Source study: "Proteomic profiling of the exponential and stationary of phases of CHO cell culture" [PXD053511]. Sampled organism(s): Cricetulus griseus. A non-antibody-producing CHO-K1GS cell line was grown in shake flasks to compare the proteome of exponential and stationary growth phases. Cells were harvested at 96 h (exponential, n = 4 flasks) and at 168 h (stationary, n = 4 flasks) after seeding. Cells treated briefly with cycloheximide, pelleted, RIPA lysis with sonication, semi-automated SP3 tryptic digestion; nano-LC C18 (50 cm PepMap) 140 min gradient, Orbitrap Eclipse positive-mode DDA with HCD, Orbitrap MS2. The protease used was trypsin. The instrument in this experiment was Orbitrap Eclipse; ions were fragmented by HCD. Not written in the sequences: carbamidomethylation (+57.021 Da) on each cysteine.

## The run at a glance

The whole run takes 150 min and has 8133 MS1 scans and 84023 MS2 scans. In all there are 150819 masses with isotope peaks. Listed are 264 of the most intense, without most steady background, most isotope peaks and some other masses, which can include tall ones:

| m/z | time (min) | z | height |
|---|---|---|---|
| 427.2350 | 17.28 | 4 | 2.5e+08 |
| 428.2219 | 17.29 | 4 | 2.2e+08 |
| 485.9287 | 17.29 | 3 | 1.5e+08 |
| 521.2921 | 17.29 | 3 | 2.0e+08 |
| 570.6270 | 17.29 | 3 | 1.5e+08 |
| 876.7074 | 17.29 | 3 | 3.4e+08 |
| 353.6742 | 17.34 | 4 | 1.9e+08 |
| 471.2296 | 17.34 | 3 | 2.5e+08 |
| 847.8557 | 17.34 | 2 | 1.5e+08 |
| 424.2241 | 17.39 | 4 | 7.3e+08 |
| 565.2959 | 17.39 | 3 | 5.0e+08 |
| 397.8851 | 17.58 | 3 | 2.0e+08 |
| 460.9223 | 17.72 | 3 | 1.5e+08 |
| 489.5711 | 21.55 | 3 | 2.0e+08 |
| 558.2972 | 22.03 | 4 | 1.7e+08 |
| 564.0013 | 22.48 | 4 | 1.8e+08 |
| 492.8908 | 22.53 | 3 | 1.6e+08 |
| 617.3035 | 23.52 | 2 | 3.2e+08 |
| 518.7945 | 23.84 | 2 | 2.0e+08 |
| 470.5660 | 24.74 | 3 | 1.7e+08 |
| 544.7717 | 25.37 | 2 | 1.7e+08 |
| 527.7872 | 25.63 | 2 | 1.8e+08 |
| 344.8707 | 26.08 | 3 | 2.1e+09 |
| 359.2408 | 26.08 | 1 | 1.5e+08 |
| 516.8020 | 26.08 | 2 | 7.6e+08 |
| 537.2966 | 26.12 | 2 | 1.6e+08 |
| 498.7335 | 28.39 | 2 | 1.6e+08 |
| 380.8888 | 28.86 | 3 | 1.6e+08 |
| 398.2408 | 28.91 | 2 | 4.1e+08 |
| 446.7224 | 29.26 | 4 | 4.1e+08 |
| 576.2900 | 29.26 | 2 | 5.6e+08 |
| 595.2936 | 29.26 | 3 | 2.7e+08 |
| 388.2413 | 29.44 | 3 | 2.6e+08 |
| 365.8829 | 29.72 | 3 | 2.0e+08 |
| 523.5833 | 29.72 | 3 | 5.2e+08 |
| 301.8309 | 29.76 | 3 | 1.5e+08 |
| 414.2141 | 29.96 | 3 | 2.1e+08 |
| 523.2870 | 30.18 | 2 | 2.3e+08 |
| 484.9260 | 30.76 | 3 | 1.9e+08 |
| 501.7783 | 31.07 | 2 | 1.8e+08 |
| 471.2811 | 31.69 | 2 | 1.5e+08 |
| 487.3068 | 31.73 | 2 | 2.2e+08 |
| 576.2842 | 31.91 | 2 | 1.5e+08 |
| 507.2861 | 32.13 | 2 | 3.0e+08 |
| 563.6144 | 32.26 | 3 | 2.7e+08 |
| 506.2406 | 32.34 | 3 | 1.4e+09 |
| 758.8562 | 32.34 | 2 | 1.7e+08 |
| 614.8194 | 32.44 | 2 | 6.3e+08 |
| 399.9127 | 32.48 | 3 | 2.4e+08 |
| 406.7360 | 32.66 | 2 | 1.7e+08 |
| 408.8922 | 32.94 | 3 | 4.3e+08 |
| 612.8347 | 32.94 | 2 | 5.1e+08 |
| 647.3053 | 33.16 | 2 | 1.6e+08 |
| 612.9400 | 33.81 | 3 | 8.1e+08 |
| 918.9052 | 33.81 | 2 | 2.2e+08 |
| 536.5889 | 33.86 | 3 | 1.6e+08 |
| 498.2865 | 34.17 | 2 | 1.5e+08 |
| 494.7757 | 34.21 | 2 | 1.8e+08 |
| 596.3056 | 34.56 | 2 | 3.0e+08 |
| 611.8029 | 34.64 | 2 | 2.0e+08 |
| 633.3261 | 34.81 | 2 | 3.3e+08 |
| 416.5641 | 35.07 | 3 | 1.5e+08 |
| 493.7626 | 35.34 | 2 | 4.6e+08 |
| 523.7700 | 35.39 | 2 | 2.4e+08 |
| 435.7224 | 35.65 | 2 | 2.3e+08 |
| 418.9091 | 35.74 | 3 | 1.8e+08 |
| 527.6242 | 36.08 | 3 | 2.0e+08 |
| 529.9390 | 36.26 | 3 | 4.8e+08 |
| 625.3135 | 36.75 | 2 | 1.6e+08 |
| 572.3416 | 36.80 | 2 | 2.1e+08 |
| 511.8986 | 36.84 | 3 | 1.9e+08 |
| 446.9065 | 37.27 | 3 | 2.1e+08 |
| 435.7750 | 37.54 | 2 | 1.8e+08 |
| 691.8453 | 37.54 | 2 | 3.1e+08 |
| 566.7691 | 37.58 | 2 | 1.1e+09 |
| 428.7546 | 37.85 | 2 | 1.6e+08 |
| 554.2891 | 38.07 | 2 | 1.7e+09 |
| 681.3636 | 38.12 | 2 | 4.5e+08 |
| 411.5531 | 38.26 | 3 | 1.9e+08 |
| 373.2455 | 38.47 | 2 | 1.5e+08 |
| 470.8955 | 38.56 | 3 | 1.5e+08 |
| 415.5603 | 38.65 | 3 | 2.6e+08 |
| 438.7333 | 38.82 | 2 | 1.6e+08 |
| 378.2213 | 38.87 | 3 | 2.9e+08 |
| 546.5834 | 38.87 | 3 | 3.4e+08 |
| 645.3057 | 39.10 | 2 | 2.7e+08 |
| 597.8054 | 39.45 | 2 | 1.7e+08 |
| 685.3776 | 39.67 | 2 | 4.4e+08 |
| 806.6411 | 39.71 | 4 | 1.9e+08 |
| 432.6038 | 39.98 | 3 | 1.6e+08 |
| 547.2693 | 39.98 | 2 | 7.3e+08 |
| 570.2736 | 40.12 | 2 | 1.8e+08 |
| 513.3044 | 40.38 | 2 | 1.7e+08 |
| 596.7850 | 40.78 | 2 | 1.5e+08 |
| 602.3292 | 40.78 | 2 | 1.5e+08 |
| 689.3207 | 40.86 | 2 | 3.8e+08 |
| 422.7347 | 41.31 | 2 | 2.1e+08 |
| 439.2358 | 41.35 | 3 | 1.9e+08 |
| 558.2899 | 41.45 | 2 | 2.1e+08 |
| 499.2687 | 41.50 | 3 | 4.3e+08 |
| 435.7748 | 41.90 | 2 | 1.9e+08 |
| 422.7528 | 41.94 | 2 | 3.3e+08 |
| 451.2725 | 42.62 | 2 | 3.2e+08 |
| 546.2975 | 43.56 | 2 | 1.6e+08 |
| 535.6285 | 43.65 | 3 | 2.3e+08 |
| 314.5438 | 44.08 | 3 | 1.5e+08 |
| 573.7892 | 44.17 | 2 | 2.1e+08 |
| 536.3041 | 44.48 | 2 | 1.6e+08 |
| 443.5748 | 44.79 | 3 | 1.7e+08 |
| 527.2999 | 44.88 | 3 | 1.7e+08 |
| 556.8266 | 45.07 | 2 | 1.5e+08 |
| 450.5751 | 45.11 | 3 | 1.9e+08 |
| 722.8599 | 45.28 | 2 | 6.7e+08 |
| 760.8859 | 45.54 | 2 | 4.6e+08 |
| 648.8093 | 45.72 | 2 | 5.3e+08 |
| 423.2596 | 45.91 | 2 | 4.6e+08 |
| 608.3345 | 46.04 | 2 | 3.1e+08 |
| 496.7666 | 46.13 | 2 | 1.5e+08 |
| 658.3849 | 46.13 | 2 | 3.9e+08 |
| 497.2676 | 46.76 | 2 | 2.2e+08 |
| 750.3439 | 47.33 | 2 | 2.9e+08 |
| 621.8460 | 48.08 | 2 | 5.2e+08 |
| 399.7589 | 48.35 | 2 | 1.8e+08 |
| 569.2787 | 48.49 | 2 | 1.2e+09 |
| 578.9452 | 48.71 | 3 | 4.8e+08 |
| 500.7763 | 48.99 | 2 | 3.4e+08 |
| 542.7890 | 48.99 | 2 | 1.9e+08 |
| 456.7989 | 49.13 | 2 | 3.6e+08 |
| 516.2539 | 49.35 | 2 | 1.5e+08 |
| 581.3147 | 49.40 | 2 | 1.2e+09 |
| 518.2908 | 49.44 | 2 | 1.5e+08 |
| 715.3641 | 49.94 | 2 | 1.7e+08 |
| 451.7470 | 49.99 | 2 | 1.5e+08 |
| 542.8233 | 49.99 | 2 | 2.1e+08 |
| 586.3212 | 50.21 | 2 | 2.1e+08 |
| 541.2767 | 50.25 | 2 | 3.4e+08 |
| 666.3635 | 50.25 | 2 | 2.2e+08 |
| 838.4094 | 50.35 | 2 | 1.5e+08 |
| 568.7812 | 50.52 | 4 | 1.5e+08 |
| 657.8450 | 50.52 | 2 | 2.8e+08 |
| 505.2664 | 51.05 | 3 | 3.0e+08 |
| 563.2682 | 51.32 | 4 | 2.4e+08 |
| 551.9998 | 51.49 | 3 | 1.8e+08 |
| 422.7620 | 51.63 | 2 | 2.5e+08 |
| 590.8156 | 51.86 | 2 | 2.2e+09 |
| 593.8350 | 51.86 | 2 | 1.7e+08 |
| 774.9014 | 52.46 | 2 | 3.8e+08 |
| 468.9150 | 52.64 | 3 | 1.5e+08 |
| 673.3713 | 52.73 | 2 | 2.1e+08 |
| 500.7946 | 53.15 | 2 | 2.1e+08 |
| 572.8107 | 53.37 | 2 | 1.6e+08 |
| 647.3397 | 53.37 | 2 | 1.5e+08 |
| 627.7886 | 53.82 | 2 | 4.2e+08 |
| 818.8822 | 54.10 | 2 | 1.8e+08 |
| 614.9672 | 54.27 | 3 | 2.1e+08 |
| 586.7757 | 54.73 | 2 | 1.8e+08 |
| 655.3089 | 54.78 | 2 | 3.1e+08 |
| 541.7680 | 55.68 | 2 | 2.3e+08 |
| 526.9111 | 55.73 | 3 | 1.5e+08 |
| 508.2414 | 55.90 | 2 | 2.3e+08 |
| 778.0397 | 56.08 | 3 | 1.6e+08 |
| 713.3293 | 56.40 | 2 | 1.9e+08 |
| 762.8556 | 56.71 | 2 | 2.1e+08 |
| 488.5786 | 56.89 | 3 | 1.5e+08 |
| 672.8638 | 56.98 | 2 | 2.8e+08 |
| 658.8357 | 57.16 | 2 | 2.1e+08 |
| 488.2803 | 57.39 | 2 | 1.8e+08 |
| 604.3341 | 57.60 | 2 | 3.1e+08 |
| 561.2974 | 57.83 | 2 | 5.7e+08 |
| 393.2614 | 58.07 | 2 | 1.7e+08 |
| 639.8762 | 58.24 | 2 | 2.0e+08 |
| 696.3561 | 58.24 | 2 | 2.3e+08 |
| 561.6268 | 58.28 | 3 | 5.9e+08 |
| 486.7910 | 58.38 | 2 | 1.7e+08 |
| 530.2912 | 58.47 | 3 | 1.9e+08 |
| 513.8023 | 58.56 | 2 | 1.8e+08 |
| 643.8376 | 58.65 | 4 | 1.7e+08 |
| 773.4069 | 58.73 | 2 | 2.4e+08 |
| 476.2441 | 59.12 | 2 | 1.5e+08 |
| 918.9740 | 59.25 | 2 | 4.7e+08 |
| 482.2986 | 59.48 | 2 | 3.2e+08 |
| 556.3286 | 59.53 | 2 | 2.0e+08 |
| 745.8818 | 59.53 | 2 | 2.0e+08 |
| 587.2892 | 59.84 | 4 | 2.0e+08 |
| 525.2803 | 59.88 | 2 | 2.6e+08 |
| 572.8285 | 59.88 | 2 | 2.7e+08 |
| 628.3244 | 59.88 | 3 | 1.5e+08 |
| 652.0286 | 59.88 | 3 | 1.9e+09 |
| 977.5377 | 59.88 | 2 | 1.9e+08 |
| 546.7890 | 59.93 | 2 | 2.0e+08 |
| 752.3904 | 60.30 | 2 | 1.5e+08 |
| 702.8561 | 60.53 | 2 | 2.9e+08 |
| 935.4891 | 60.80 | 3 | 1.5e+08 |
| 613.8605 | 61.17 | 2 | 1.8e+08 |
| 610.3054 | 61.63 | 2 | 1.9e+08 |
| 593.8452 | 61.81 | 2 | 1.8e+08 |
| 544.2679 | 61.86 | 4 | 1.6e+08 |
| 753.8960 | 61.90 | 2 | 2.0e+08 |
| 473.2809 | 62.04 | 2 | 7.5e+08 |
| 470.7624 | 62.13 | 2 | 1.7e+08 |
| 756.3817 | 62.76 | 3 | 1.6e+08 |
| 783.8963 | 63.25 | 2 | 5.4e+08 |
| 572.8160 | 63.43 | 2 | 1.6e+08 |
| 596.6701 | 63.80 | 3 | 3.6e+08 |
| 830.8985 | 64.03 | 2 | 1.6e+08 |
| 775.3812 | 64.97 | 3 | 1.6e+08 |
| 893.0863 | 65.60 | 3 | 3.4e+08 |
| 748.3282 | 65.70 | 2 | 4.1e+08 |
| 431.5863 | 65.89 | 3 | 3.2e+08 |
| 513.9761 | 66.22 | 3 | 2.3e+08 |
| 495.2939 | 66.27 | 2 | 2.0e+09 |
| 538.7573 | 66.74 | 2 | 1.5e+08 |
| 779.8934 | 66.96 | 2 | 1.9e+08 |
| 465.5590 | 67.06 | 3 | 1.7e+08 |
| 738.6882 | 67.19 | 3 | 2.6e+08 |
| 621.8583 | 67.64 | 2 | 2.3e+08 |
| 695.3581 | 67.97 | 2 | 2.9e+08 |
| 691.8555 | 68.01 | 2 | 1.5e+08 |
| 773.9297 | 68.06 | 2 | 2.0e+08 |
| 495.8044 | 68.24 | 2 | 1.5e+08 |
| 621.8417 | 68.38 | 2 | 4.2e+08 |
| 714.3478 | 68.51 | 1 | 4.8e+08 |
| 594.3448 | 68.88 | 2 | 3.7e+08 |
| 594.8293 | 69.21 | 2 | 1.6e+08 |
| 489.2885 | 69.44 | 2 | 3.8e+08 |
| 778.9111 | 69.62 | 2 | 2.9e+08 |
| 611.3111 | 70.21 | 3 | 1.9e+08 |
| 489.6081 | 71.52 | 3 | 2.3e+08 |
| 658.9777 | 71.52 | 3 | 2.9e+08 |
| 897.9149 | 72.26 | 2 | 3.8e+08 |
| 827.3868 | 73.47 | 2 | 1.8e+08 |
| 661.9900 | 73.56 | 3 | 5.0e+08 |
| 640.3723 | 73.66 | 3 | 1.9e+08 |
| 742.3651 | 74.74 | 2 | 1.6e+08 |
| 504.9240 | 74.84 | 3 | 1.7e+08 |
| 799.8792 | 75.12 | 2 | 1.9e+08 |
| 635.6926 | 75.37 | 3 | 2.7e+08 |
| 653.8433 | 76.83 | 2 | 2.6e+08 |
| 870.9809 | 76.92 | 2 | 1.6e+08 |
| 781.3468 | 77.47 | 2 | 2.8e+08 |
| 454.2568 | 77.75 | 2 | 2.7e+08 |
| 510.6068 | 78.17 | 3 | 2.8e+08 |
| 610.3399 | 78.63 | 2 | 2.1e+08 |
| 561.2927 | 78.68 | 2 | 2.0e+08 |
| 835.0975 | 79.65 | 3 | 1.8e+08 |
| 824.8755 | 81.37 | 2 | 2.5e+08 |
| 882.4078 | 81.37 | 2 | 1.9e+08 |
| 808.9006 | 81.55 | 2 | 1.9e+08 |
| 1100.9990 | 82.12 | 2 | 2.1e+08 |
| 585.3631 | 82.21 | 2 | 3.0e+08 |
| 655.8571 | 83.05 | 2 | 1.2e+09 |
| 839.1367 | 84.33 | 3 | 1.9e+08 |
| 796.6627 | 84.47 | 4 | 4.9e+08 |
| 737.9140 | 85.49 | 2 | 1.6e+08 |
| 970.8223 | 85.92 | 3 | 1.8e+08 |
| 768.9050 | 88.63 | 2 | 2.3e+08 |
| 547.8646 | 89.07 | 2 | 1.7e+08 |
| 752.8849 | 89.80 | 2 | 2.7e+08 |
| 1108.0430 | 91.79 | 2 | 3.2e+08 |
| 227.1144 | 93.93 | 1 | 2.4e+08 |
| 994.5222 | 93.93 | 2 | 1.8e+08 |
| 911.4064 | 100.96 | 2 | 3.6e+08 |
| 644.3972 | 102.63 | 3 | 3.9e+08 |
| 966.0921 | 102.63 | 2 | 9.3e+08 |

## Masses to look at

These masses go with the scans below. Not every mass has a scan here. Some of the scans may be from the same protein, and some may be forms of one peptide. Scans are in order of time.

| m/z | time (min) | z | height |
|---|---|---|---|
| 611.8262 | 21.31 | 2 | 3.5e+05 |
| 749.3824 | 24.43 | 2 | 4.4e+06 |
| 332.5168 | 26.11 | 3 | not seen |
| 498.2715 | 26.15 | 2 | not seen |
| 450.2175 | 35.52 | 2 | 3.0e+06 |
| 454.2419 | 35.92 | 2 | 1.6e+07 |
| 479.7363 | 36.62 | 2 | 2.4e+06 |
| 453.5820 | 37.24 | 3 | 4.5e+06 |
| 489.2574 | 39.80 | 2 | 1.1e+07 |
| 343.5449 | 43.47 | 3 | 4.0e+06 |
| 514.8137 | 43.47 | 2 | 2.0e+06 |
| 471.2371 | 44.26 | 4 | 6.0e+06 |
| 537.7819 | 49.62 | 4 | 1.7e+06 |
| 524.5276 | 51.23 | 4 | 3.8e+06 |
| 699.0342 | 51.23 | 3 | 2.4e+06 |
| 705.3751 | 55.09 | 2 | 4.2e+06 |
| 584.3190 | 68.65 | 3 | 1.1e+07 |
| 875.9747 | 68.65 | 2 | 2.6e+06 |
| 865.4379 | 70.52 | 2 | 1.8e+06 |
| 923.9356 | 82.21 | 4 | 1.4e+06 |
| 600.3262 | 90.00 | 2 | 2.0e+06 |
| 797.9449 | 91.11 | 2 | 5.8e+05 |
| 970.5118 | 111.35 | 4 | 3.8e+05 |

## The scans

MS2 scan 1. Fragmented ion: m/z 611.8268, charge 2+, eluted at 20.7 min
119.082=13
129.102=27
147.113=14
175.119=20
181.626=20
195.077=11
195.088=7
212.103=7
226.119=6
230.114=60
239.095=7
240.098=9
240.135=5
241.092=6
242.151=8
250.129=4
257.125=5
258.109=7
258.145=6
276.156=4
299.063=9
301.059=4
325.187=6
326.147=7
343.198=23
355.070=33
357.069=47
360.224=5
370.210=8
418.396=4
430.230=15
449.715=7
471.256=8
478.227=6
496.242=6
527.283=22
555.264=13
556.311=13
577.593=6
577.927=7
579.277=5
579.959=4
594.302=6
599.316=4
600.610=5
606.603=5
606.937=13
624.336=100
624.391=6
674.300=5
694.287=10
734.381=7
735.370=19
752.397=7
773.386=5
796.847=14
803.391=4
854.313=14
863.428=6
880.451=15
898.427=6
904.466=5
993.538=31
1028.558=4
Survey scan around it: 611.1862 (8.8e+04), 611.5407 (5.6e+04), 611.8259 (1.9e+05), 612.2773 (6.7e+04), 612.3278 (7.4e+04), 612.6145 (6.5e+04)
First choice: TQLQQPPPGEK (99%)
Protein: U6 snRNA-associated Sm-like protein LSm2 (H671_1g2778, A0A061IM03)
Annotation:
  129.102 y1-H2O
  147.113 y1
  212.103 b2-H2O
  226.119 internal-QP
  230.114 b2
  242.151 internal-QL
  257.125 internal-QQ
  258.145 y2-H2O
  276.156 y2
  325.187 b3-H2O
  343.198 b3
  370.210 internal-QLQ
  430.230 y4
  471.256 b4
  478.227 internal-PPPGE
  527.283 y5
  599.316 b5
  624.336 y6
  734.381 y7-H2O
  735.370 y7-NH3
  752.397 y7
  863.428 y8-NH3
  880.451 y8
  993.538 y9

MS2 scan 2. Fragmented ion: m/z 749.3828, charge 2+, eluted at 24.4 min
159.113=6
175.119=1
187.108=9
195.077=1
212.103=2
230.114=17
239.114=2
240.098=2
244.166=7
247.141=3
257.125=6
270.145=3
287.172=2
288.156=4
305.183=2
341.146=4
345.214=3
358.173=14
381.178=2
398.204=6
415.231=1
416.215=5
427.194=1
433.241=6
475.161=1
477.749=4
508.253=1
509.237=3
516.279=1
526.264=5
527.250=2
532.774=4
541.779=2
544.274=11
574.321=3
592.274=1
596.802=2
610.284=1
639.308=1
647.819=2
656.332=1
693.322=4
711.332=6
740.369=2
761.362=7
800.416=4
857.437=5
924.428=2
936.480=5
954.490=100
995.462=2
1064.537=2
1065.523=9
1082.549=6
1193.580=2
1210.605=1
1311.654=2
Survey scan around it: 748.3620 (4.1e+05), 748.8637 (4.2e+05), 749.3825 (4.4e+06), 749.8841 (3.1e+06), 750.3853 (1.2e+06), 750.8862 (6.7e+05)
First choice: SVTQQPGPEGTATPK (99%)
Protein: U6 snRNA-associated Sm-like protein LSm2 (H671_1g2778, A0A061IM03)
Annotation:
  159.113 a2
  187.108 b2
  212.103 internal-TQ-H2O
  230.114 internal-TQ
  244.166 y2
  257.125 internal-QQ
  270.145 b3-H2O
  288.156 b3
  341.146 internal-GPEG
  345.214 y3
  358.173 internal-TQQ
  381.178 internal-PGPE
  398.204 b4-H2O
  416.215 b4
  477.749 y10++
  516.279 a5
  526.264 b5-H2O
  527.250 b5-NH3
  532.774 y11-H2O++
  541.779 y11++
  544.274 b5
  574.321 y6
  596.802 y12-H2O++
  647.819 y13-NH3++
  656.332 y13++
  800.416 y8
  857.437 y9
  936.480 y10-H2O
  954.490 y10
  1064.537 y11-H2O
  1065.523 y11-NH3
  1082.549 y11
  1193.580 y12-NH3
  1210.605 y12
  1311.654 y13

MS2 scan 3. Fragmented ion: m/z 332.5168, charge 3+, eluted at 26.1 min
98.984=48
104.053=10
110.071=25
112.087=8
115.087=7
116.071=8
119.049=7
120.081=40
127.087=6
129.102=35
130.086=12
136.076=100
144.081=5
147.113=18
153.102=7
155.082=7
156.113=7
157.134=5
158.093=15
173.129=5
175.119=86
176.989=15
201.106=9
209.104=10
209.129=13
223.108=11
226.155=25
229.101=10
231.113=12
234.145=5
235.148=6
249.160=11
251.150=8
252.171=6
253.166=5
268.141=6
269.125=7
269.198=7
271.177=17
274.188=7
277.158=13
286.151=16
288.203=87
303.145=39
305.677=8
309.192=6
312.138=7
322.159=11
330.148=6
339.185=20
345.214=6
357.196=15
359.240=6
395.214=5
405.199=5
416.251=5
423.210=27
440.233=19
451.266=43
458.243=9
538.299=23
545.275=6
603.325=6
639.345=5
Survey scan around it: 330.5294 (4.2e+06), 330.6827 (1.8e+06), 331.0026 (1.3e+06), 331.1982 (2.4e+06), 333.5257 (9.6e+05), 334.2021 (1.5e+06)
First choice: KPMTSYLR (99%)
Protein: Transcription factor A, mitochondrial (Tfam, A0A8C2MNZ5)
Annotation:
  104.053 Imm-M
  112.087 Imm-R-NH3
  136.076 Imm-Y
  158.093 y1-NH3
  175.119 y1
  201.106 internal-PM-CO
  209.129 b2-NH3
  226.155 b2
  229.101 internal-PM
  271.177 y2-NH3
  288.203 y2
  312.138 internal-PMT-H2O
  330.148 internal-PMT
  339.185 b3-H2O
  357.196 b3
  440.233 b4-H2O
  451.266 y3
  458.243 b4
  538.299 y4
  545.275 b5
  639.345 y5

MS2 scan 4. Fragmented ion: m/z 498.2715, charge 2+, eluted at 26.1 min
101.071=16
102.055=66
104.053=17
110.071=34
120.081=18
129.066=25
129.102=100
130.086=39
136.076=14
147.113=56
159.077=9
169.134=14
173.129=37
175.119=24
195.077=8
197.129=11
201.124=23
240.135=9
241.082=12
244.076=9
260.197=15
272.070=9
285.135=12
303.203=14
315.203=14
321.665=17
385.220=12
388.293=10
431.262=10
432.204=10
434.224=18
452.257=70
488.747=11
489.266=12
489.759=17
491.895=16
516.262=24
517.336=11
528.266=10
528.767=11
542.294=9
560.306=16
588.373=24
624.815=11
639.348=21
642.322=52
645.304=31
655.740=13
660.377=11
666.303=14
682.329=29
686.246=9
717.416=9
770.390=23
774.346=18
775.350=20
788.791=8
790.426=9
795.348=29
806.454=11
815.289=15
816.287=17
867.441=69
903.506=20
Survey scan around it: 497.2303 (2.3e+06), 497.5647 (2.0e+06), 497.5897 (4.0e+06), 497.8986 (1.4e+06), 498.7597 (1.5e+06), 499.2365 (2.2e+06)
First choice: KPMTSYLR (99%)
Protein: Transcription factor A, mitochondrial (Tfam, A0A8C2MNZ5)
Annotation:
  104.053 Imm-M
  136.076 Imm-Y
  175.119 y1
  434.224 y7++
  489.266 precursor-H2O++
  489.759 precursor-NH3++
  639.348 y5
  770.390 y6
  867.441 y7
Likely also present: VREMEEEAEKLK, 3+, precursor 497.59. Ions: y1 147.113, y2 260.197, b3 385.220, y3 388.293, b4 516.262, y4 517.336, y5 588.373, b5 645.304, y6 717.416, b6 774.346

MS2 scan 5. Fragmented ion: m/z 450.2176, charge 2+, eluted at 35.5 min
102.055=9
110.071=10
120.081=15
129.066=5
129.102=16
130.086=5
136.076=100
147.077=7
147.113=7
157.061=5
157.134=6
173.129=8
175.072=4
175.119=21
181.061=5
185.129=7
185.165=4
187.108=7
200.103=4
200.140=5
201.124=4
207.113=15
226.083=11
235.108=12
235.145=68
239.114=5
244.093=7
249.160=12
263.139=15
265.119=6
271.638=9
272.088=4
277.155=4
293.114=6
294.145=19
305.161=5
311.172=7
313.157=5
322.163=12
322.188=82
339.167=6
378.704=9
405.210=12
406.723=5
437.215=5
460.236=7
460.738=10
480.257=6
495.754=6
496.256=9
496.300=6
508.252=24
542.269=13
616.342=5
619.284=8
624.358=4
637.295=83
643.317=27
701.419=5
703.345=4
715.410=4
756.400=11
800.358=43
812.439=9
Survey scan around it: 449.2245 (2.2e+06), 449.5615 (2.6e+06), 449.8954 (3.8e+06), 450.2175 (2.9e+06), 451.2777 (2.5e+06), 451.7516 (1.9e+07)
First choice: VYEADFR (99%)
Protein: Transcription factor A, mitochondrial (Tfam, A0A8C2MNZ5)
Annotation:
  102.055 Imm-E
  120.081 Imm-F
  136.076 Imm-Y
  175.119 y1
  235.145 a2
  263.139 b2
  265.119 internal-YE-CO
  293.114 internal-YE
  305.161 y2-NH3
  322.188 y2
  437.215 y3
  508.252 y4
  619.284 y5-H2O
  637.295 y5
  800.358 y6
Likely also present: ENIAYLTHTER, 3+, precursor 449.56. Ions: b2 244.093, y3 405.210, y4 542.269, y5 643.317, y6 756.400

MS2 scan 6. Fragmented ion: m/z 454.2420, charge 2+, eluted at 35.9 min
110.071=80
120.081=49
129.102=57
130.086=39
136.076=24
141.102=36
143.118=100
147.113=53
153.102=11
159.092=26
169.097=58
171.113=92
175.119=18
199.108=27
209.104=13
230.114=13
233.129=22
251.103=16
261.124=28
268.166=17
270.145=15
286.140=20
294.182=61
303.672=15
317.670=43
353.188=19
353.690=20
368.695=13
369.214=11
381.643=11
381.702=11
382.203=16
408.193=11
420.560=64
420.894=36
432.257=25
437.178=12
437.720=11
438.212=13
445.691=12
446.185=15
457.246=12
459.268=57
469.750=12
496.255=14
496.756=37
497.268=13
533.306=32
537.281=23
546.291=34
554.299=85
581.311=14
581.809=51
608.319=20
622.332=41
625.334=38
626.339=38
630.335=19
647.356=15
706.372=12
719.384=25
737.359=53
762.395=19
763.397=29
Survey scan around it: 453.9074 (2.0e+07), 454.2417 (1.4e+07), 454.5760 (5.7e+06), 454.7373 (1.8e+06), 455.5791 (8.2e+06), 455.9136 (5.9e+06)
First choice: no reliable match

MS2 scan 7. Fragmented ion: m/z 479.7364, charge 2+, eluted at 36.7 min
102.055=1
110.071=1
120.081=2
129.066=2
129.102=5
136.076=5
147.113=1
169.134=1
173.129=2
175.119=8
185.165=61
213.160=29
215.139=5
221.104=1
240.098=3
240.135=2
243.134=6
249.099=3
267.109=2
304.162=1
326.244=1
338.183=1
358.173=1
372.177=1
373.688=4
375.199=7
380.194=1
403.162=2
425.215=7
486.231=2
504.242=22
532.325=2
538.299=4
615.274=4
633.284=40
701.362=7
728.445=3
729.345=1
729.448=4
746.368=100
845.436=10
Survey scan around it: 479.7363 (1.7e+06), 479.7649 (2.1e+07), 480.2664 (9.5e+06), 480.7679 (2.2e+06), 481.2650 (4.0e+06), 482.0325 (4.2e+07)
First choice: EQYLSYR (90%)
Protein: Nucleoporin p58/p45 (Nup58, G3H8R9)
Annotation:
  102.055 a1
  136.076 Imm-Y
  175.119 y1
  240.098 b2-H2O
  338.183 y2
  403.162 b3-H2O
  425.215 y3
  538.299 y4
  701.362 y5
Likely also present: LVIEEAER, 2+, precursor 479.76. Ions: b2 213.160, y2 304.162, b3 326.244, y3 375.199, y4 504.242, y5 633.284, y6 746.368, y7 845.436

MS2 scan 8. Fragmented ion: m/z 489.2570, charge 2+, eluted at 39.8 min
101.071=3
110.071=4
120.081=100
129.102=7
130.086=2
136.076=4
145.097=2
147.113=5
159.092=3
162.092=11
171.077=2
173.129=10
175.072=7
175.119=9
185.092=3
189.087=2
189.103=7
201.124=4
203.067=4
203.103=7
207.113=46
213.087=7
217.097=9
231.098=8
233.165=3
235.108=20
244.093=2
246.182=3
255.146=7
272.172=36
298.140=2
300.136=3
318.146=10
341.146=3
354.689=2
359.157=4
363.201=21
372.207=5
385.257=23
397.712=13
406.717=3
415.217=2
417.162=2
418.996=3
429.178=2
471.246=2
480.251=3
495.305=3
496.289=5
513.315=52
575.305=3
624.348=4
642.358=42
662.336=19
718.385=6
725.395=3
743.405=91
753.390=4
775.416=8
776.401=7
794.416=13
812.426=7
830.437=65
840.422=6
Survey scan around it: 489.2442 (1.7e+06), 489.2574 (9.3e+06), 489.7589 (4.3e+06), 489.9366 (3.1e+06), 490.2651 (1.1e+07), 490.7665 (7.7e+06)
First choice: FSTEQLPR (99%)
Protein: Transcription factor A, mitochondrial (Tfam, A0A8C2MNZ5)
Annotation:
  101.071 Imm-Q
  120.081 Imm-F
  171.077 internal-ST-H2O
  175.119 y1
  189.087 internal-ST
  203.103 internal-TE-CO
  207.113 a2
  213.087 internal-TE-H2O
  217.097 b2-H2O
  231.098 internal-TE
  235.108 b2
  255.146 y2-NH3
  272.172 y2
  318.146 b3-H2O
  341.146 internal-TEQ-H2O
  359.157 internal-TEQ
  363.201 y6-H2O++
  372.207 y6++
  385.257 y3
  406.717 y7-H2O++
  480.251 precursor-H2O++
  495.305 y4-H2O
  496.289 y4-NH3
  513.315 y4
  624.348 y5-H2O
  642.358 y5
  725.395 y6-H2O
  743.405 y6
  812.426 y7-H2O
  830.437 y7

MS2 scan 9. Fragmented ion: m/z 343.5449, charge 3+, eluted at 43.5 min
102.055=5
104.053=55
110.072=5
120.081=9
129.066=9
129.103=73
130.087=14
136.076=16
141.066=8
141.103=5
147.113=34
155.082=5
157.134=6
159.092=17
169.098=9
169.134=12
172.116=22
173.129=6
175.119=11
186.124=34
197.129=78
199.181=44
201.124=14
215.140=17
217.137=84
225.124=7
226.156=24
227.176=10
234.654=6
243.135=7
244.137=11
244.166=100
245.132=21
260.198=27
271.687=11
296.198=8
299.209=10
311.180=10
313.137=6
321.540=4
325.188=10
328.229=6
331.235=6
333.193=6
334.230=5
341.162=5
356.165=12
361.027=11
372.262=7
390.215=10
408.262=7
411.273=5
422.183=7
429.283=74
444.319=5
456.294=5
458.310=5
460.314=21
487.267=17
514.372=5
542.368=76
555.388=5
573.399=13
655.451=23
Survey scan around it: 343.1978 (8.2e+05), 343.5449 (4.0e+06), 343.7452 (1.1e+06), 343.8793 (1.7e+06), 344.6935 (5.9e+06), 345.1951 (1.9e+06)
First choice: ELMLLGKPK (99%)
Protein: Transcription factor A, mitochondrial (Tfam, A0A8C2MNZ5)
Annotation:
  102.055 a1
  104.053 Imm-M
  129.103 y1-H2O
  130.087 y1-NH3
  147.113 y1
  215.140 a2
  225.124 b2-H2O
  226.156 y2-H2O
  243.135 b2
  244.166 y2
  271.687 y5++
  299.209 internal-LGK
  328.229 y6++
  356.165 b3-H2O
  372.262 y3
  411.273 y4-H2O
  429.283 y4
  542.368 y5
  655.451 y6

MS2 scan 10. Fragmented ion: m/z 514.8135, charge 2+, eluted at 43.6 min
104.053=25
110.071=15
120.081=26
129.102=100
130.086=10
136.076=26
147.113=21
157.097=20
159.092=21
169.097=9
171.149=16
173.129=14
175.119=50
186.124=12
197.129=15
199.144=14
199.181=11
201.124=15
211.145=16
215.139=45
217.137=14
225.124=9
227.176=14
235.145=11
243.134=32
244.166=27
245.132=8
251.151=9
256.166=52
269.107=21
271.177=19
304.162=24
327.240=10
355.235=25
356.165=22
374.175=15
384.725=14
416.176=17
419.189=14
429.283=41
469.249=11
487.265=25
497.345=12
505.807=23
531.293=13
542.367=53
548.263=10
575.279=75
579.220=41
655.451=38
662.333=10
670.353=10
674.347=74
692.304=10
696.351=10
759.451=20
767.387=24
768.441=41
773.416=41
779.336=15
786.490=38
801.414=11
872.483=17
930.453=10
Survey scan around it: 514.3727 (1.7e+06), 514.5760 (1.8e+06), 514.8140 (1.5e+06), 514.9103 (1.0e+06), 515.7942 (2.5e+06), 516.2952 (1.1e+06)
Same neutral mass as scan 9, in a different charge state and at about the same time. Shared peaks include scan 9's b2, y1, y2, y4, y5 and y6.
First choice: ELMLLGKPK (99%)
Protein: Transcription factor A, mitochondrial (Tfam, A0A8C2MNZ5)
Annotation:
  104.053 Imm-M
  129.102 y1-H2O
  130.086 y1-NH3
  147.113 y1
  215.139 a2
  225.124 b2-H2O
  243.134 b2
  244.166 y2
  355.235 y3-NH3
  356.165 b3-H2O
  374.175 b3
  384.725 b7-NH3++
  429.283 y4
  469.249 b4-H2O
  505.807 precursor-H2O++
  542.367 y5
  655.451 y6
  768.441 b7-NH3
  786.490 y7
Likely also present: KPASFMTSICDER, 3+, precursor 514.58. Ions: y1 175.119, y2 304.162, y3 419.189, b5 531.293, y4 579.220, b6 662.333, y5 692.304, y6 779.336

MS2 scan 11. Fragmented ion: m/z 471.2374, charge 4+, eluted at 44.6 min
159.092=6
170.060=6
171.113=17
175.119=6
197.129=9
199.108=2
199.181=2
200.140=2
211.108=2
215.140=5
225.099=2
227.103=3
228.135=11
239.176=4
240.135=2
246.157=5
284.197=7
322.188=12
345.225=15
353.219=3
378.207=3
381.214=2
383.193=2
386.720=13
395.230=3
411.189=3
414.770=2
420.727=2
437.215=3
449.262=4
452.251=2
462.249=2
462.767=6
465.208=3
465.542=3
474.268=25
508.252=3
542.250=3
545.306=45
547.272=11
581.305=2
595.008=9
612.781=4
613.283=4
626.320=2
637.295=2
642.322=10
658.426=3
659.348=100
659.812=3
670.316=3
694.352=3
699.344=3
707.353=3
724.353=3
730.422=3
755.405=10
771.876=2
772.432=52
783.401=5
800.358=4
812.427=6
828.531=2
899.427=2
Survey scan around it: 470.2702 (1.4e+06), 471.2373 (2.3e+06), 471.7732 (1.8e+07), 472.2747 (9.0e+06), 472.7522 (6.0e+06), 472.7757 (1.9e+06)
Compared with scan 5, the neutral mass is about 982.50 Da heavier. Shared peaks include scan 5's y1, y2, y3, y4, y5 and y6.
First choice: ELPEEEKKVYEADFR (90%)
Protein: Transcription factor A, mitochondrial (Tfam, A0A8C2MNZ5)
Annotation:
  175.119 y1
  215.140 a2
  322.188 y2
  437.215 y3
  508.252 y4
  547.272 y13+++
  637.295 y5
  707.353 y11++
  771.876 y12++
  800.358 y6
  899.427 y7
Likely also present: GLLNAEVAR, 2+, precursor 471.77. Ions: b2 171.113, y2 246.157, b3 284.197, y3 345.225, y4 474.268, y5 545.306, y6 659.348, y7 772.432

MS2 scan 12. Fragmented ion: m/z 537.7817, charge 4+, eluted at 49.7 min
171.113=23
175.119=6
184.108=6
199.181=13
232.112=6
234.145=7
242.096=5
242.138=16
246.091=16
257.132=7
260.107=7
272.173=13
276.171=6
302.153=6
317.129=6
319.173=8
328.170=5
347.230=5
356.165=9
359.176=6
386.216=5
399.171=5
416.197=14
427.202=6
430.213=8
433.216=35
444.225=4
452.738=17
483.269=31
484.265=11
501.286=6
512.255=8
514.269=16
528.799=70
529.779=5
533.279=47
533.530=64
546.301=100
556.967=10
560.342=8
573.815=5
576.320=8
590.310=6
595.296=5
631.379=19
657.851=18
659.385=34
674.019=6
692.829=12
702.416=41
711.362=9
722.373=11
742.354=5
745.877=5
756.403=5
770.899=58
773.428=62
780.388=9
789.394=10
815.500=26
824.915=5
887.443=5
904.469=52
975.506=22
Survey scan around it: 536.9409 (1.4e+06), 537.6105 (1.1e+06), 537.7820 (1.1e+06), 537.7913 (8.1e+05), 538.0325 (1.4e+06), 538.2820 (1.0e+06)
First choice: QGFFKPEYGRPSLSAPNPR (99%)
Protein: U6 snRNA-associated Sm-like protein LSm2 (H671_1g2778, A0A061IM03)
Annotation:
  175.119 y1
  242.138 y4++
  272.173 y2
  386.216 y3
  483.269 y4
  514.269 y14+++
  533.279 precursor-H2O++++
  533.530 precursor-NH3++++
  556.967 y15+++
  576.320 y11++
  590.310 b5-H2O
  657.851 y12++
  674.019 y18+++
  722.373 y13++
  745.877 b13-NH3++
  770.899 y14++
  789.394 b14-NH3++
  824.915 b15-NH3++
Likely also present: VAMNILNSGR, 2+, precursor 537.79. Ions: b2 171.113, b3 302.153, y3 319.173, b4 416.197, y4 433.216, y5 546.301, y6 659.385, y7 773.428, y8 904.469, y9 975.506

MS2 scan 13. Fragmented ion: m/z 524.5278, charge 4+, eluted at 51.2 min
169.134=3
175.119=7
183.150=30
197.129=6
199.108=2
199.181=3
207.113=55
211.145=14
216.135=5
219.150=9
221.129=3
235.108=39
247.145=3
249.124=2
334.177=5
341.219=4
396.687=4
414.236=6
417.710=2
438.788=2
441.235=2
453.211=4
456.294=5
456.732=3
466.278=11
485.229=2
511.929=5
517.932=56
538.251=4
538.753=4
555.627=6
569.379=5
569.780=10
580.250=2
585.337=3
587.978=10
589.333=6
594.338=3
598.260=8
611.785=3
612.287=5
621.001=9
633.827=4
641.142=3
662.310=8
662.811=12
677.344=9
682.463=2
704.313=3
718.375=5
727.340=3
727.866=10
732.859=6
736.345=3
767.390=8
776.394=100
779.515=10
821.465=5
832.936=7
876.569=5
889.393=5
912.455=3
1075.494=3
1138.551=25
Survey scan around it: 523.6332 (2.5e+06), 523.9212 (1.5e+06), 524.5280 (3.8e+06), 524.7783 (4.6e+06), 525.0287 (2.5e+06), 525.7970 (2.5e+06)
First choice: SFVPLPTSKPEGHESLVDR (99%)
Protein: U6 snRNA-associated Sm-like protein LSm2 (H671_1g2778, A0A061IM03)
Annotation:
  169.134 internal-VP-CO
  175.119 y1
  183.150 internal-PL-CO
  197.129 internal-VP
  199.108 internal-PT
  207.113 a2
  211.145 internal-PL
  216.135 internal-SK
  235.108 b2
  334.177 b3
  414.236 internal-PTSK
  441.235 y16++++
  456.732 y8++
  517.932 y14+++
  555.627 y15+++
  569.780 y10++
  587.978 y16+++
  589.333 y5
  621.001 y17+++
  633.827 y11++
  677.344 y12++
  718.375 y6
  727.866 y13++
  767.390 y14-H2O++
  776.394 y14++
  832.936 y15++
  912.455 y8
  1138.551 y10
Likely also present: VFTFSVGQHNYDR, 3+, precursor 523.92. Ions: b2 247.145, y3 453.211, y5 704.313, y7 889.393, y9 1075.494

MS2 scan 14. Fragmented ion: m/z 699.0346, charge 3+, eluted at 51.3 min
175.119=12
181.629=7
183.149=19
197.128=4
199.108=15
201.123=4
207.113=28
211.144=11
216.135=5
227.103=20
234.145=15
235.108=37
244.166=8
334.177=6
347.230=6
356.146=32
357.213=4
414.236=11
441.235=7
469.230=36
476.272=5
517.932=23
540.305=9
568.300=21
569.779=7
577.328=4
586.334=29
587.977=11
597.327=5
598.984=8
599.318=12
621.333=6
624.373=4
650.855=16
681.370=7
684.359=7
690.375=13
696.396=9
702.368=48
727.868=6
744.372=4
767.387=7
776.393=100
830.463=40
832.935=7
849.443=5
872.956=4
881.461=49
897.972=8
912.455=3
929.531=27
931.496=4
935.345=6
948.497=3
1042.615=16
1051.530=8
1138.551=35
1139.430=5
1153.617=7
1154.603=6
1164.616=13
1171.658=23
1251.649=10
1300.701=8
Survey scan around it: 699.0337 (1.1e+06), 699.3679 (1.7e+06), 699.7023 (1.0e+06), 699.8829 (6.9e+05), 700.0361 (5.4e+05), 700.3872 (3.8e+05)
Same neutral mass as scan 13, in a different charge state and at about the same time. The peaks in common include that scan's y1, y8, y10, y10++, y13++, y14++, y15++ and y16+++.
First choice: SFVPLPTSKPEGHESLVDR (90%)
Protein: U6 snRNA-associated Sm-like protein LSm2 (H671_1g2778, A0A061IM03)
Annotation:
  175.119 y1
  207.113 a2
  235.108 b2
  334.177 b3
  414.236 internal-PTSK
  569.779 y10++
  587.977 y16+++
  624.373 internal-PLPTSK
  727.868 y13++
  767.387 y14-H2O++
  776.393 y14++
  832.935 y15++
  872.956 y16-NH3++
  881.461 y16++
  912.455 y8
  1138.551 y10

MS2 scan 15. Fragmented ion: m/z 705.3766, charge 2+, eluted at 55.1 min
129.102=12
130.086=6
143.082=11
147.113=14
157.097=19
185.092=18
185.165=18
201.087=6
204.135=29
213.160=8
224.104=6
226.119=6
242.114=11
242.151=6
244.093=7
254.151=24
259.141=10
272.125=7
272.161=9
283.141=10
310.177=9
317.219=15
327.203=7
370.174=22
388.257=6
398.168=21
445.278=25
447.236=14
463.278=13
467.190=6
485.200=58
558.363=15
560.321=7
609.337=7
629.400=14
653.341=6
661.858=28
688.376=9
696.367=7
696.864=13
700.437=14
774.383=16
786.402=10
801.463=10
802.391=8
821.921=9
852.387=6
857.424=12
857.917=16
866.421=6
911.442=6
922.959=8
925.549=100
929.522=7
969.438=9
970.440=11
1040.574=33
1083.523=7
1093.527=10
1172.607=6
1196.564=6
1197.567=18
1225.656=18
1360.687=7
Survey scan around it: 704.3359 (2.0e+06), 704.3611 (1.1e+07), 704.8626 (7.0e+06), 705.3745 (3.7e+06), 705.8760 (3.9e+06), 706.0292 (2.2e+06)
First choice: SPGQDPQAALGALGK (99%)
Protein: U6 snRNA-associated Sm-like protein LSm2 (H671_1g2778, A0A061IM03)
Annotation:
  129.102 y1-H2O
  130.086 y1-NH3
  143.082 internal-AA
  147.113 y1
  157.097 a2
  185.092 b2
  204.135 y2
  224.104 b3-H2O
  226.119 internal-PQ
  242.114 b3
  242.151 internal-ALG
  244.093 internal-QD
  283.141 internal-PGQ
  317.219 y3
  370.174 b4
  388.257 y4
  398.168 internal-PGQD
  445.278 y5
  463.278 y10++
  467.190 b5-H2O
  485.200 b5
  558.363 y6
  629.400 y7
  653.341 y14-NH3++
  661.858 y14++
  696.367 precursor-H2O++
  696.864 precursor-NH3++
  700.437 y8
  852.387 b9
  925.549 y10
  1040.574 y11
  1093.527 b12
  1225.656 y13
Likely also present: ASLLQNESTNEQLQIHYK, 3+, precursor 706.03. Ions: b3 272.161, y2 310.177, y3 447.236, y4 560.321, y5 688.376, y6 801.463, y7 929.522, y9 1172.607, y11 1360.687

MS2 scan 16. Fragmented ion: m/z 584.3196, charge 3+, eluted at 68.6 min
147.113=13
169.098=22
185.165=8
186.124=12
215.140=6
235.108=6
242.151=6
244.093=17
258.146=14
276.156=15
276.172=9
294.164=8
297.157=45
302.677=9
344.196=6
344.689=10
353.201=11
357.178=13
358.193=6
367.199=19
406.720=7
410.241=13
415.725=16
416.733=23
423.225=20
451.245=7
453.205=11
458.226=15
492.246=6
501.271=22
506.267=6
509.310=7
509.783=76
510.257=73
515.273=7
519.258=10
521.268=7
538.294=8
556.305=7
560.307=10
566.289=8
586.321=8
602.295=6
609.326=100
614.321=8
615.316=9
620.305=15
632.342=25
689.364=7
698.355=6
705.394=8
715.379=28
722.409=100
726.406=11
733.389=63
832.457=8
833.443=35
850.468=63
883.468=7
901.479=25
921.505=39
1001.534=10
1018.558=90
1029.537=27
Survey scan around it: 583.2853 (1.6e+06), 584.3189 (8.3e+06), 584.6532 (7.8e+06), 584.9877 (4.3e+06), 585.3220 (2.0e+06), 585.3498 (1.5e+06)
First choice: FKDQLTPAQLVSFEK (99%)
Protein: Transcription factor A, mitochondrial (Tfam, A0A8C2MNZ5)
Annotation:
  147.113 y1
  169.098 internal-PA
  215.140 internal-LT
  235.108 internal-SF
  242.151 internal-QL
  244.093 internal-DQ
  258.146 y2-H2O
  276.156 y2
  276.172 b2
  297.157 internal-PAQ
  357.178 internal-DQL
  358.193 b6-H2O++
  367.199 b6++
  406.720 b7-H2O++
  410.241 internal-PAQL
  415.725 b7++
  416.733 y7-H2O++
  423.225 y3
  451.245 b8++
  458.226 internal-DQLT
  492.246 y4-H2O
  501.271 y9-NH3++
  506.267 b9-H2O++
  509.310 internal-PAQLV
  509.783 y9++
  510.257 y4
  515.273 b9++
  519.258 b4
  560.307 y10++
  609.326 y5
  615.316 b5-NH3
  632.342 b5
  705.394 a6
  715.379 b6-H2O
  722.409 y6
  733.389 b6
  832.457 y7-H2O
  833.443 y7-NH3
  850.468 y7
  883.468 b8-H2O
  901.479 b8
  921.505 y8
  1001.534 y9-NH3
  1018.558 y9
  1029.537 b9

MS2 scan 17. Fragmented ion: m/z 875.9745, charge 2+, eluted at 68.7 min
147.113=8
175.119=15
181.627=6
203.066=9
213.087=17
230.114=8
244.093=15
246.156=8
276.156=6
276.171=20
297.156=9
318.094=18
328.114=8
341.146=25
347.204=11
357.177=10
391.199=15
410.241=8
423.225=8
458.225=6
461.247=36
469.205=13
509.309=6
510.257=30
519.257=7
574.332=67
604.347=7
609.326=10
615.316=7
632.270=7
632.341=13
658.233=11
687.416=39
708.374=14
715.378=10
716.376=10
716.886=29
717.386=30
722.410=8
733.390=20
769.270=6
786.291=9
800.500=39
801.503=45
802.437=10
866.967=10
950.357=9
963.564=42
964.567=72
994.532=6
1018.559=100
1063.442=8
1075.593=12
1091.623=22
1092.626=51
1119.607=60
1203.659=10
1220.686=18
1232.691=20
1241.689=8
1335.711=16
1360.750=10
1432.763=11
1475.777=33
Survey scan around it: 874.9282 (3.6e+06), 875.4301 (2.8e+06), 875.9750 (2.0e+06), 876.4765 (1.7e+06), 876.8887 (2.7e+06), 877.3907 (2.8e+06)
Same neutral mass as scan 16, at another charge and at about the same time. Recurring here: scan 16's b6, y1, y2, y3, y4, y5, y6 and y9.
First choice: FKDQLTPAQLVSFEK (99%)
Protein: Transcription factor A, mitochondrial (Tfam, A0A8C2MNZ5)
Annotation:
  147.113 y1
  276.156 y2
  276.171 b2
  297.156 internal-PAQ
  357.177 internal-DQL
  391.199 b3
  410.241 internal-PAQL
  423.225 y3
  458.225 internal-DQLT
  509.309 internal-PAQLV
  510.257 y4
  519.257 b4
  604.347 a5
  609.326 y5
  615.316 b5-NH3
  632.341 b5
  715.378 b6-H2O
  722.410 y6
  733.390 b6
  802.437 y14++
  866.967 precursor-H2O++
  1018.559 y9
  1119.607 y10
  1232.691 y11
  1241.689 b11
  1360.750 y12
Likely also present: SDDPDQQYLILNTAR, 2+, precursor 874.93. Ions: y1 175.119, b2 203.066, y2 246.156, b3 318.094, y3 347.204, y4 461.247, y5 574.332, b6 658.233, y6 687.416, b7 786.291, y7 800.500, y8 963.564, y9 1091.623

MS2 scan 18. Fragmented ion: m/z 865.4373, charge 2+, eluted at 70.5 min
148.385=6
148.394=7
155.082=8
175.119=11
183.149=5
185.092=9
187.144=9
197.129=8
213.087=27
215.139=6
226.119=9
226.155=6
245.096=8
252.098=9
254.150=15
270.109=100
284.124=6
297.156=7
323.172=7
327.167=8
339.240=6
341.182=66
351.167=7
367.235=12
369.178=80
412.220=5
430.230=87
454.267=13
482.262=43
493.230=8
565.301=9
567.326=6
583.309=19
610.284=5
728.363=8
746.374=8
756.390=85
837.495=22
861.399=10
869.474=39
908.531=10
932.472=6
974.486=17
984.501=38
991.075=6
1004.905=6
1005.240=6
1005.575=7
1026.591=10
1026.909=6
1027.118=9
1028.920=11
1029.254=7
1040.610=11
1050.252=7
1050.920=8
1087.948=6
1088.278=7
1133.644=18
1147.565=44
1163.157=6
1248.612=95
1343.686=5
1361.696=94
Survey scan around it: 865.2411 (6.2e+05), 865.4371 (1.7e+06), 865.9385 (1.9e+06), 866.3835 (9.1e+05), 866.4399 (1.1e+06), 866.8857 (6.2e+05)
First choice: DPGVITYDLPTQPGEK (99%)
Protein: U6 snRNA-associated Sm-like protein LSm2 (H671_1g2778, A0A061IM03)
Annotation:
  155.082 internal-PG
  185.092 a2
  187.144 internal-IT-CO
  197.129 internal-IT-H2O
  213.087 b2
  215.139 internal-IT
  226.119 internal-QP
  252.098 b3-H2O
  254.150 internal-PGV
  270.109 b3
  284.124 internal-PGE
  327.167 internal-PTQ
  341.182 a4
  351.167 b4-H2O
  367.235 internal-PGVI
  369.178 b4
  412.220 y4-H2O
  430.230 y4
  454.267 a5
  482.262 b5
  493.230 internal-ITYD
  565.301 b6-H2O
  583.309 b6
  610.284 internal-PTQPGE
  728.363 b7-H2O
  746.374 b7
  756.390 y7
  861.399 b8
  869.474 y8
  974.486 b9
  984.501 y9
  1147.565 y10
  1248.612 y11
  1343.686 y12-H2O
  1361.696 y12

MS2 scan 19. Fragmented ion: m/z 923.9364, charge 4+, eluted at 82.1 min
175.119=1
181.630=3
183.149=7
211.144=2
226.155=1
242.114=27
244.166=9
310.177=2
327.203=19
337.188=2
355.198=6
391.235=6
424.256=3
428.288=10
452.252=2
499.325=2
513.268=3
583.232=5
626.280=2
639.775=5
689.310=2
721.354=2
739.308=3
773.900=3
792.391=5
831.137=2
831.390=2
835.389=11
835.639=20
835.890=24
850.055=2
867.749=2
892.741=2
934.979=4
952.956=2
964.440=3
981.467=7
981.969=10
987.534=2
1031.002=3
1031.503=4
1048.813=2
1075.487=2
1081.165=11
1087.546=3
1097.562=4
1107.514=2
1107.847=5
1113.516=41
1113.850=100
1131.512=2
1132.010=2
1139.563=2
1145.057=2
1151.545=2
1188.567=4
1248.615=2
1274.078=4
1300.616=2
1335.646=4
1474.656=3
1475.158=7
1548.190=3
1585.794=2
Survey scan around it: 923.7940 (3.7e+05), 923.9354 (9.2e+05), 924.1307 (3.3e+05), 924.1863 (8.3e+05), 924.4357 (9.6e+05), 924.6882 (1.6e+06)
First choice: SGPLPPGAWDDSHSDLVGGEGDREALLGDAGASDFPK (90%)
Protein: Acetyl-coenzyme A transporter 1 (Slc33a1, G3H231)
Annotation:
  226.155 y2-H2O
  242.114 b3
  244.166 y2
  327.203 a4
  337.188 b4-H2O
  355.198 b4
  391.235 y3
  424.256 a5
  452.252 b5
  721.354 y7
  773.900 y15++
  792.391 y8
  952.956 y19++
  964.440 y10
  981.467 y20++
  981.969 y20++ isotope
  1031.002 y21++
  1031.503 y21++ isotope
  1048.813 y31+++
  1075.487 b11-H2O
  1081.165 y32+++
  1087.546 y22++
  1113.516 y33+++
  1113.850 y33+++ isotope
  1145.057 y23++
  1188.567 y24++
  1300.616 y26++

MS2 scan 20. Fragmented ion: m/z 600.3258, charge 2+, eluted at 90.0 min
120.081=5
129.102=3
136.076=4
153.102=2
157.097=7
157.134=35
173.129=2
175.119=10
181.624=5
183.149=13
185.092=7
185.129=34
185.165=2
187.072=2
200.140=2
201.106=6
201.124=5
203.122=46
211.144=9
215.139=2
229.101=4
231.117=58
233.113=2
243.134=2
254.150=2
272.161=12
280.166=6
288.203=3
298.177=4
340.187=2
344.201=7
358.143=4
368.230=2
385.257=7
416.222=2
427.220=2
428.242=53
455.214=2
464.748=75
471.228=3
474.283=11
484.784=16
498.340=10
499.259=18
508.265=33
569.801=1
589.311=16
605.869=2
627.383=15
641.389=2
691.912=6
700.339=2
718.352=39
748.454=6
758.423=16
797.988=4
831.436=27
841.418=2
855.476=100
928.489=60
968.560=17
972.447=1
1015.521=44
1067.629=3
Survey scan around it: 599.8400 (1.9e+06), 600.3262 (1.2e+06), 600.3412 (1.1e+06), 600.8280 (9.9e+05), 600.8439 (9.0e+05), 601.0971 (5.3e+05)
First choice: ALSPLEDWLR (99%)
Protein: U6 snRNA-associated Sm-like protein LSm2 (H671_1g2778, A0A061IM03)
Annotation:
  157.097 internal-SP-CO
  157.134 a2
  173.129 internal-LS-CO
  175.119 y1
  183.149 internal-PL-CO
  185.092 internal-SP
  185.129 b2
  201.124 internal-LS
  211.144 internal-PL
  215.139 internal-LE-CO
  243.134 internal-LE
  254.150 b3-H2O
  272.161 b3
  280.166 internal-LSP-H2O
  288.203 y2
  298.177 internal-LSP
  340.187 internal-PLE
  416.222 y6++
  427.220 internal-SPLE
  455.214 internal-PLED
  464.748 y7++
  474.283 y3
  499.259 y8-H2O++
  508.265 y8++
  589.311 y4
  700.339 y5-H2O
  718.352 y5
  831.436 y6
  928.489 y7
  1015.521 y8
Likely also present: MVLPMELPIR, 2+, precursor 599.84. Ions: b2 231.117, b3 344.201, y3 385.257, y4 498.340, y5 627.383, y6 758.423, y7 855.476, y8 968.560, y9 1067.629

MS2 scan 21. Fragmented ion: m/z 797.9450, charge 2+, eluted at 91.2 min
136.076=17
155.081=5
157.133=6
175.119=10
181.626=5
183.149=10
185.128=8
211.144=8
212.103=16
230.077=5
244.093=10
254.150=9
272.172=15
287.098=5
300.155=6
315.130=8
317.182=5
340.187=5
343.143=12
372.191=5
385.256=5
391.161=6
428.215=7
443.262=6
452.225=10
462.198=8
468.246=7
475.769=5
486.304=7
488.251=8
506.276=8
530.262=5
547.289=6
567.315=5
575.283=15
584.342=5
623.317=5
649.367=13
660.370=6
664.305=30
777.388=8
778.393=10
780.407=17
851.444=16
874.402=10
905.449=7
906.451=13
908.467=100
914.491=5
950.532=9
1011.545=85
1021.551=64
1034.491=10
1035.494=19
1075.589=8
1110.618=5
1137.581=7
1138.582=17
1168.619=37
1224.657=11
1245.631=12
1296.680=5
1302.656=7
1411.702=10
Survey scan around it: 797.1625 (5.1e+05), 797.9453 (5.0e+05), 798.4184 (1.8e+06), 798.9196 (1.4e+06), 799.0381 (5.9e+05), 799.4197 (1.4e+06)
First choice: GTLVNVPPPFLGMPR (90%)
Protein: U6 snRNA-associated Sm-like protein LSm2 (H671_1g2778, A0A061IM03)
Annotation:
  175.119 y1
  254.150 b3-H2O
  272.172 y2
  468.246 b5-NH3
  506.276 y9++
  567.315 b6-NH3
  584.342 b6
  914.491 y8
  1011.545 y9
  1110.618 y10
  1224.657 y11
Likely also present: IADQFLGAMYTLPR, 2+, precursor 798.42. Ions: b2 185.128, b3 300.155, y3 385.256, b4 428.215, y4 486.304, b5 575.283, y5 649.367, y6 780.407, y7 851.444, y8 908.467, y9 1021.551, y10 1168.619, y11 1296.680, y12 1411.702

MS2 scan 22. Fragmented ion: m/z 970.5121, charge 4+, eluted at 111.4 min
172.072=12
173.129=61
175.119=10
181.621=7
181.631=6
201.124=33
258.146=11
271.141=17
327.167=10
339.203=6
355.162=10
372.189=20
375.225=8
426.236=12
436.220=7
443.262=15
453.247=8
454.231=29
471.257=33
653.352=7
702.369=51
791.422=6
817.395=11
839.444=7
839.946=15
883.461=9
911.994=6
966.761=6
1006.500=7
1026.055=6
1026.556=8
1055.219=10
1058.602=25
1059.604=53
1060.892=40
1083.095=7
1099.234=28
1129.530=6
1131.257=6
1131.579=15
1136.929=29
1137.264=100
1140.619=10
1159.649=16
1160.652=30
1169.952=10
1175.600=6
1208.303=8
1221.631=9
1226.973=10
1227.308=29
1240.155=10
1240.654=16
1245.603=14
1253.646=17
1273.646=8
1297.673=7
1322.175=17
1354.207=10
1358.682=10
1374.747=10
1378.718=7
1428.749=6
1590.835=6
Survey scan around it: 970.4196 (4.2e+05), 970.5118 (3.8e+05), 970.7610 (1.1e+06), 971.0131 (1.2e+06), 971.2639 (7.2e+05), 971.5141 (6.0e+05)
First choice: SLGNVIDPLDVIHGVSLQGLHDQLLNSNLDPTEVEK (99%)
Protein: U6 snRNA-associated Sm-like protein LSm2 (H671_1g2778, A0A061IM03)
Annotation:
  172.072 internal-GN
  173.129 a2
  201.124 b2
  258.146 b3
  271.141 internal-GNV
  355.162 b4-NH3
  372.189 b4
  375.225 y3
  443.262 a5
  453.247 b5-H2O
  454.231 b5-NH3
  471.257 b5
  702.369 y6
  817.395 y7
  1060.892 y29+++
  1083.095 b21++
  1099.234 y30+++
  1136.929 y31+++
  1137.264 y31+++ isotope
  1169.952 y32+++
  1175.600 y21++
  1226.973 y34+++
  1227.308 y34+++ isotope
  1245.603 y11
  1253.646 y23++
  1322.175 y24++
  1358.682 y12
  1374.747 b26++
  1378.718 y25++
  1590.835 y29++

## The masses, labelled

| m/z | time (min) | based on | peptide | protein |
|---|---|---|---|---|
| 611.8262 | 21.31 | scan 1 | TQLQQPPPGEK | U6 snRNA-associated Sm-like protein LSm2 (A0A061IM03) |
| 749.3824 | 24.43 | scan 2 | SVTQQPGPEGTATPK | U6 snRNA-associated Sm-like protein LSm2 (A0A061IM03) |
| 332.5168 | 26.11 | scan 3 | KPMTSYLR | Tfam |
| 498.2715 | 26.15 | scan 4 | KPMTSYLR | Tfam |
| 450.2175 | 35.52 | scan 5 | VYEADFR | Tfam |
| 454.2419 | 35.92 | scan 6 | not assigned | - |
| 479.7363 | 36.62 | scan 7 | EQYLSYR | Nup58 |
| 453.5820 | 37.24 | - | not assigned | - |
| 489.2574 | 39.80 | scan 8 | FSTEQLPR | Tfam |
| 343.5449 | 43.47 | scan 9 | ELMLLGKPK | Tfam |
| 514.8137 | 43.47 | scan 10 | ELMLLGKPK | Tfam |
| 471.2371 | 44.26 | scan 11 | ELPEEEKKVYEADFR | Tfam |
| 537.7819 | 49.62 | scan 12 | QGFFKPEYGRPSLSAPNPR | U6 snRNA-associated Sm-like protein LSm2 (A0A061IM03) |
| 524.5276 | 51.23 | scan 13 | SFVPLPTSKPEGHESLVDR | U6 snRNA-associated Sm-like protein LSm2 (A0A061IM03) |
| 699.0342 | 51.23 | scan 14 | SFVPLPTSKPEGHESLVDR | U6 snRNA-associated Sm-like protein LSm2 (A0A061IM03) |
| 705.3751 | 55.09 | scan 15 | SPGQDPQAALGALGK | U6 snRNA-associated Sm-like protein LSm2 (A0A061IM03) |
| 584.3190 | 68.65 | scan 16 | FKDQLTPAQLVSFEK | Tfam |
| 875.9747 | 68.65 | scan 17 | FKDQLTPAQLVSFEK | Tfam |
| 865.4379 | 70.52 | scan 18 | DPGVITYDLPTQPGEK | U6 snRNA-associated Sm-like protein LSm2 (A0A061IM03) |
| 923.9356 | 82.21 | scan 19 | SGPLPPGAWDDSHSDLVGGEGDREALLGDAGASDFPK | Slc33a1 |
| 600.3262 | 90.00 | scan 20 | ALSPLEDWLR | U6 snRNA-associated Sm-like protein LSm2 (A0A061IM03) |
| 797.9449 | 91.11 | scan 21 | GTLVNVPPPFLGMPR | U6 snRNA-associated Sm-like protein LSm2 (A0A061IM03) |
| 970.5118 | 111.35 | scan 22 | SLGNVIDPLDVIHGVSLQGLHDQLLNSNLDPTEVEK | U6 snRNA-associated Sm-like protein LSm2 (A0A061IM03) |

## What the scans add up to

- Scans 1, 2, 12, 13, 14, 15, 18, 20, 21 and 22: 9 peptides of U6 snRNA-associated Sm-like protein LSm2 (H671_1g2778, A0A061IM03). These scans cover residues 347-371, 439-453, 477-487, 498-513, 540-558, 843-857, 1120-1155 and 1221-1239 of its 2389 residues.
- Scans 3, 4, 5, 8, 9, 10, 11, 16 and 17: 6 peptides of Transcription factor A, mitochondrial (Tfam, A0A8C2MNZ5). These scans cover residues 52-67, 90-104, 117-131 and 148-156 of its 243 residues.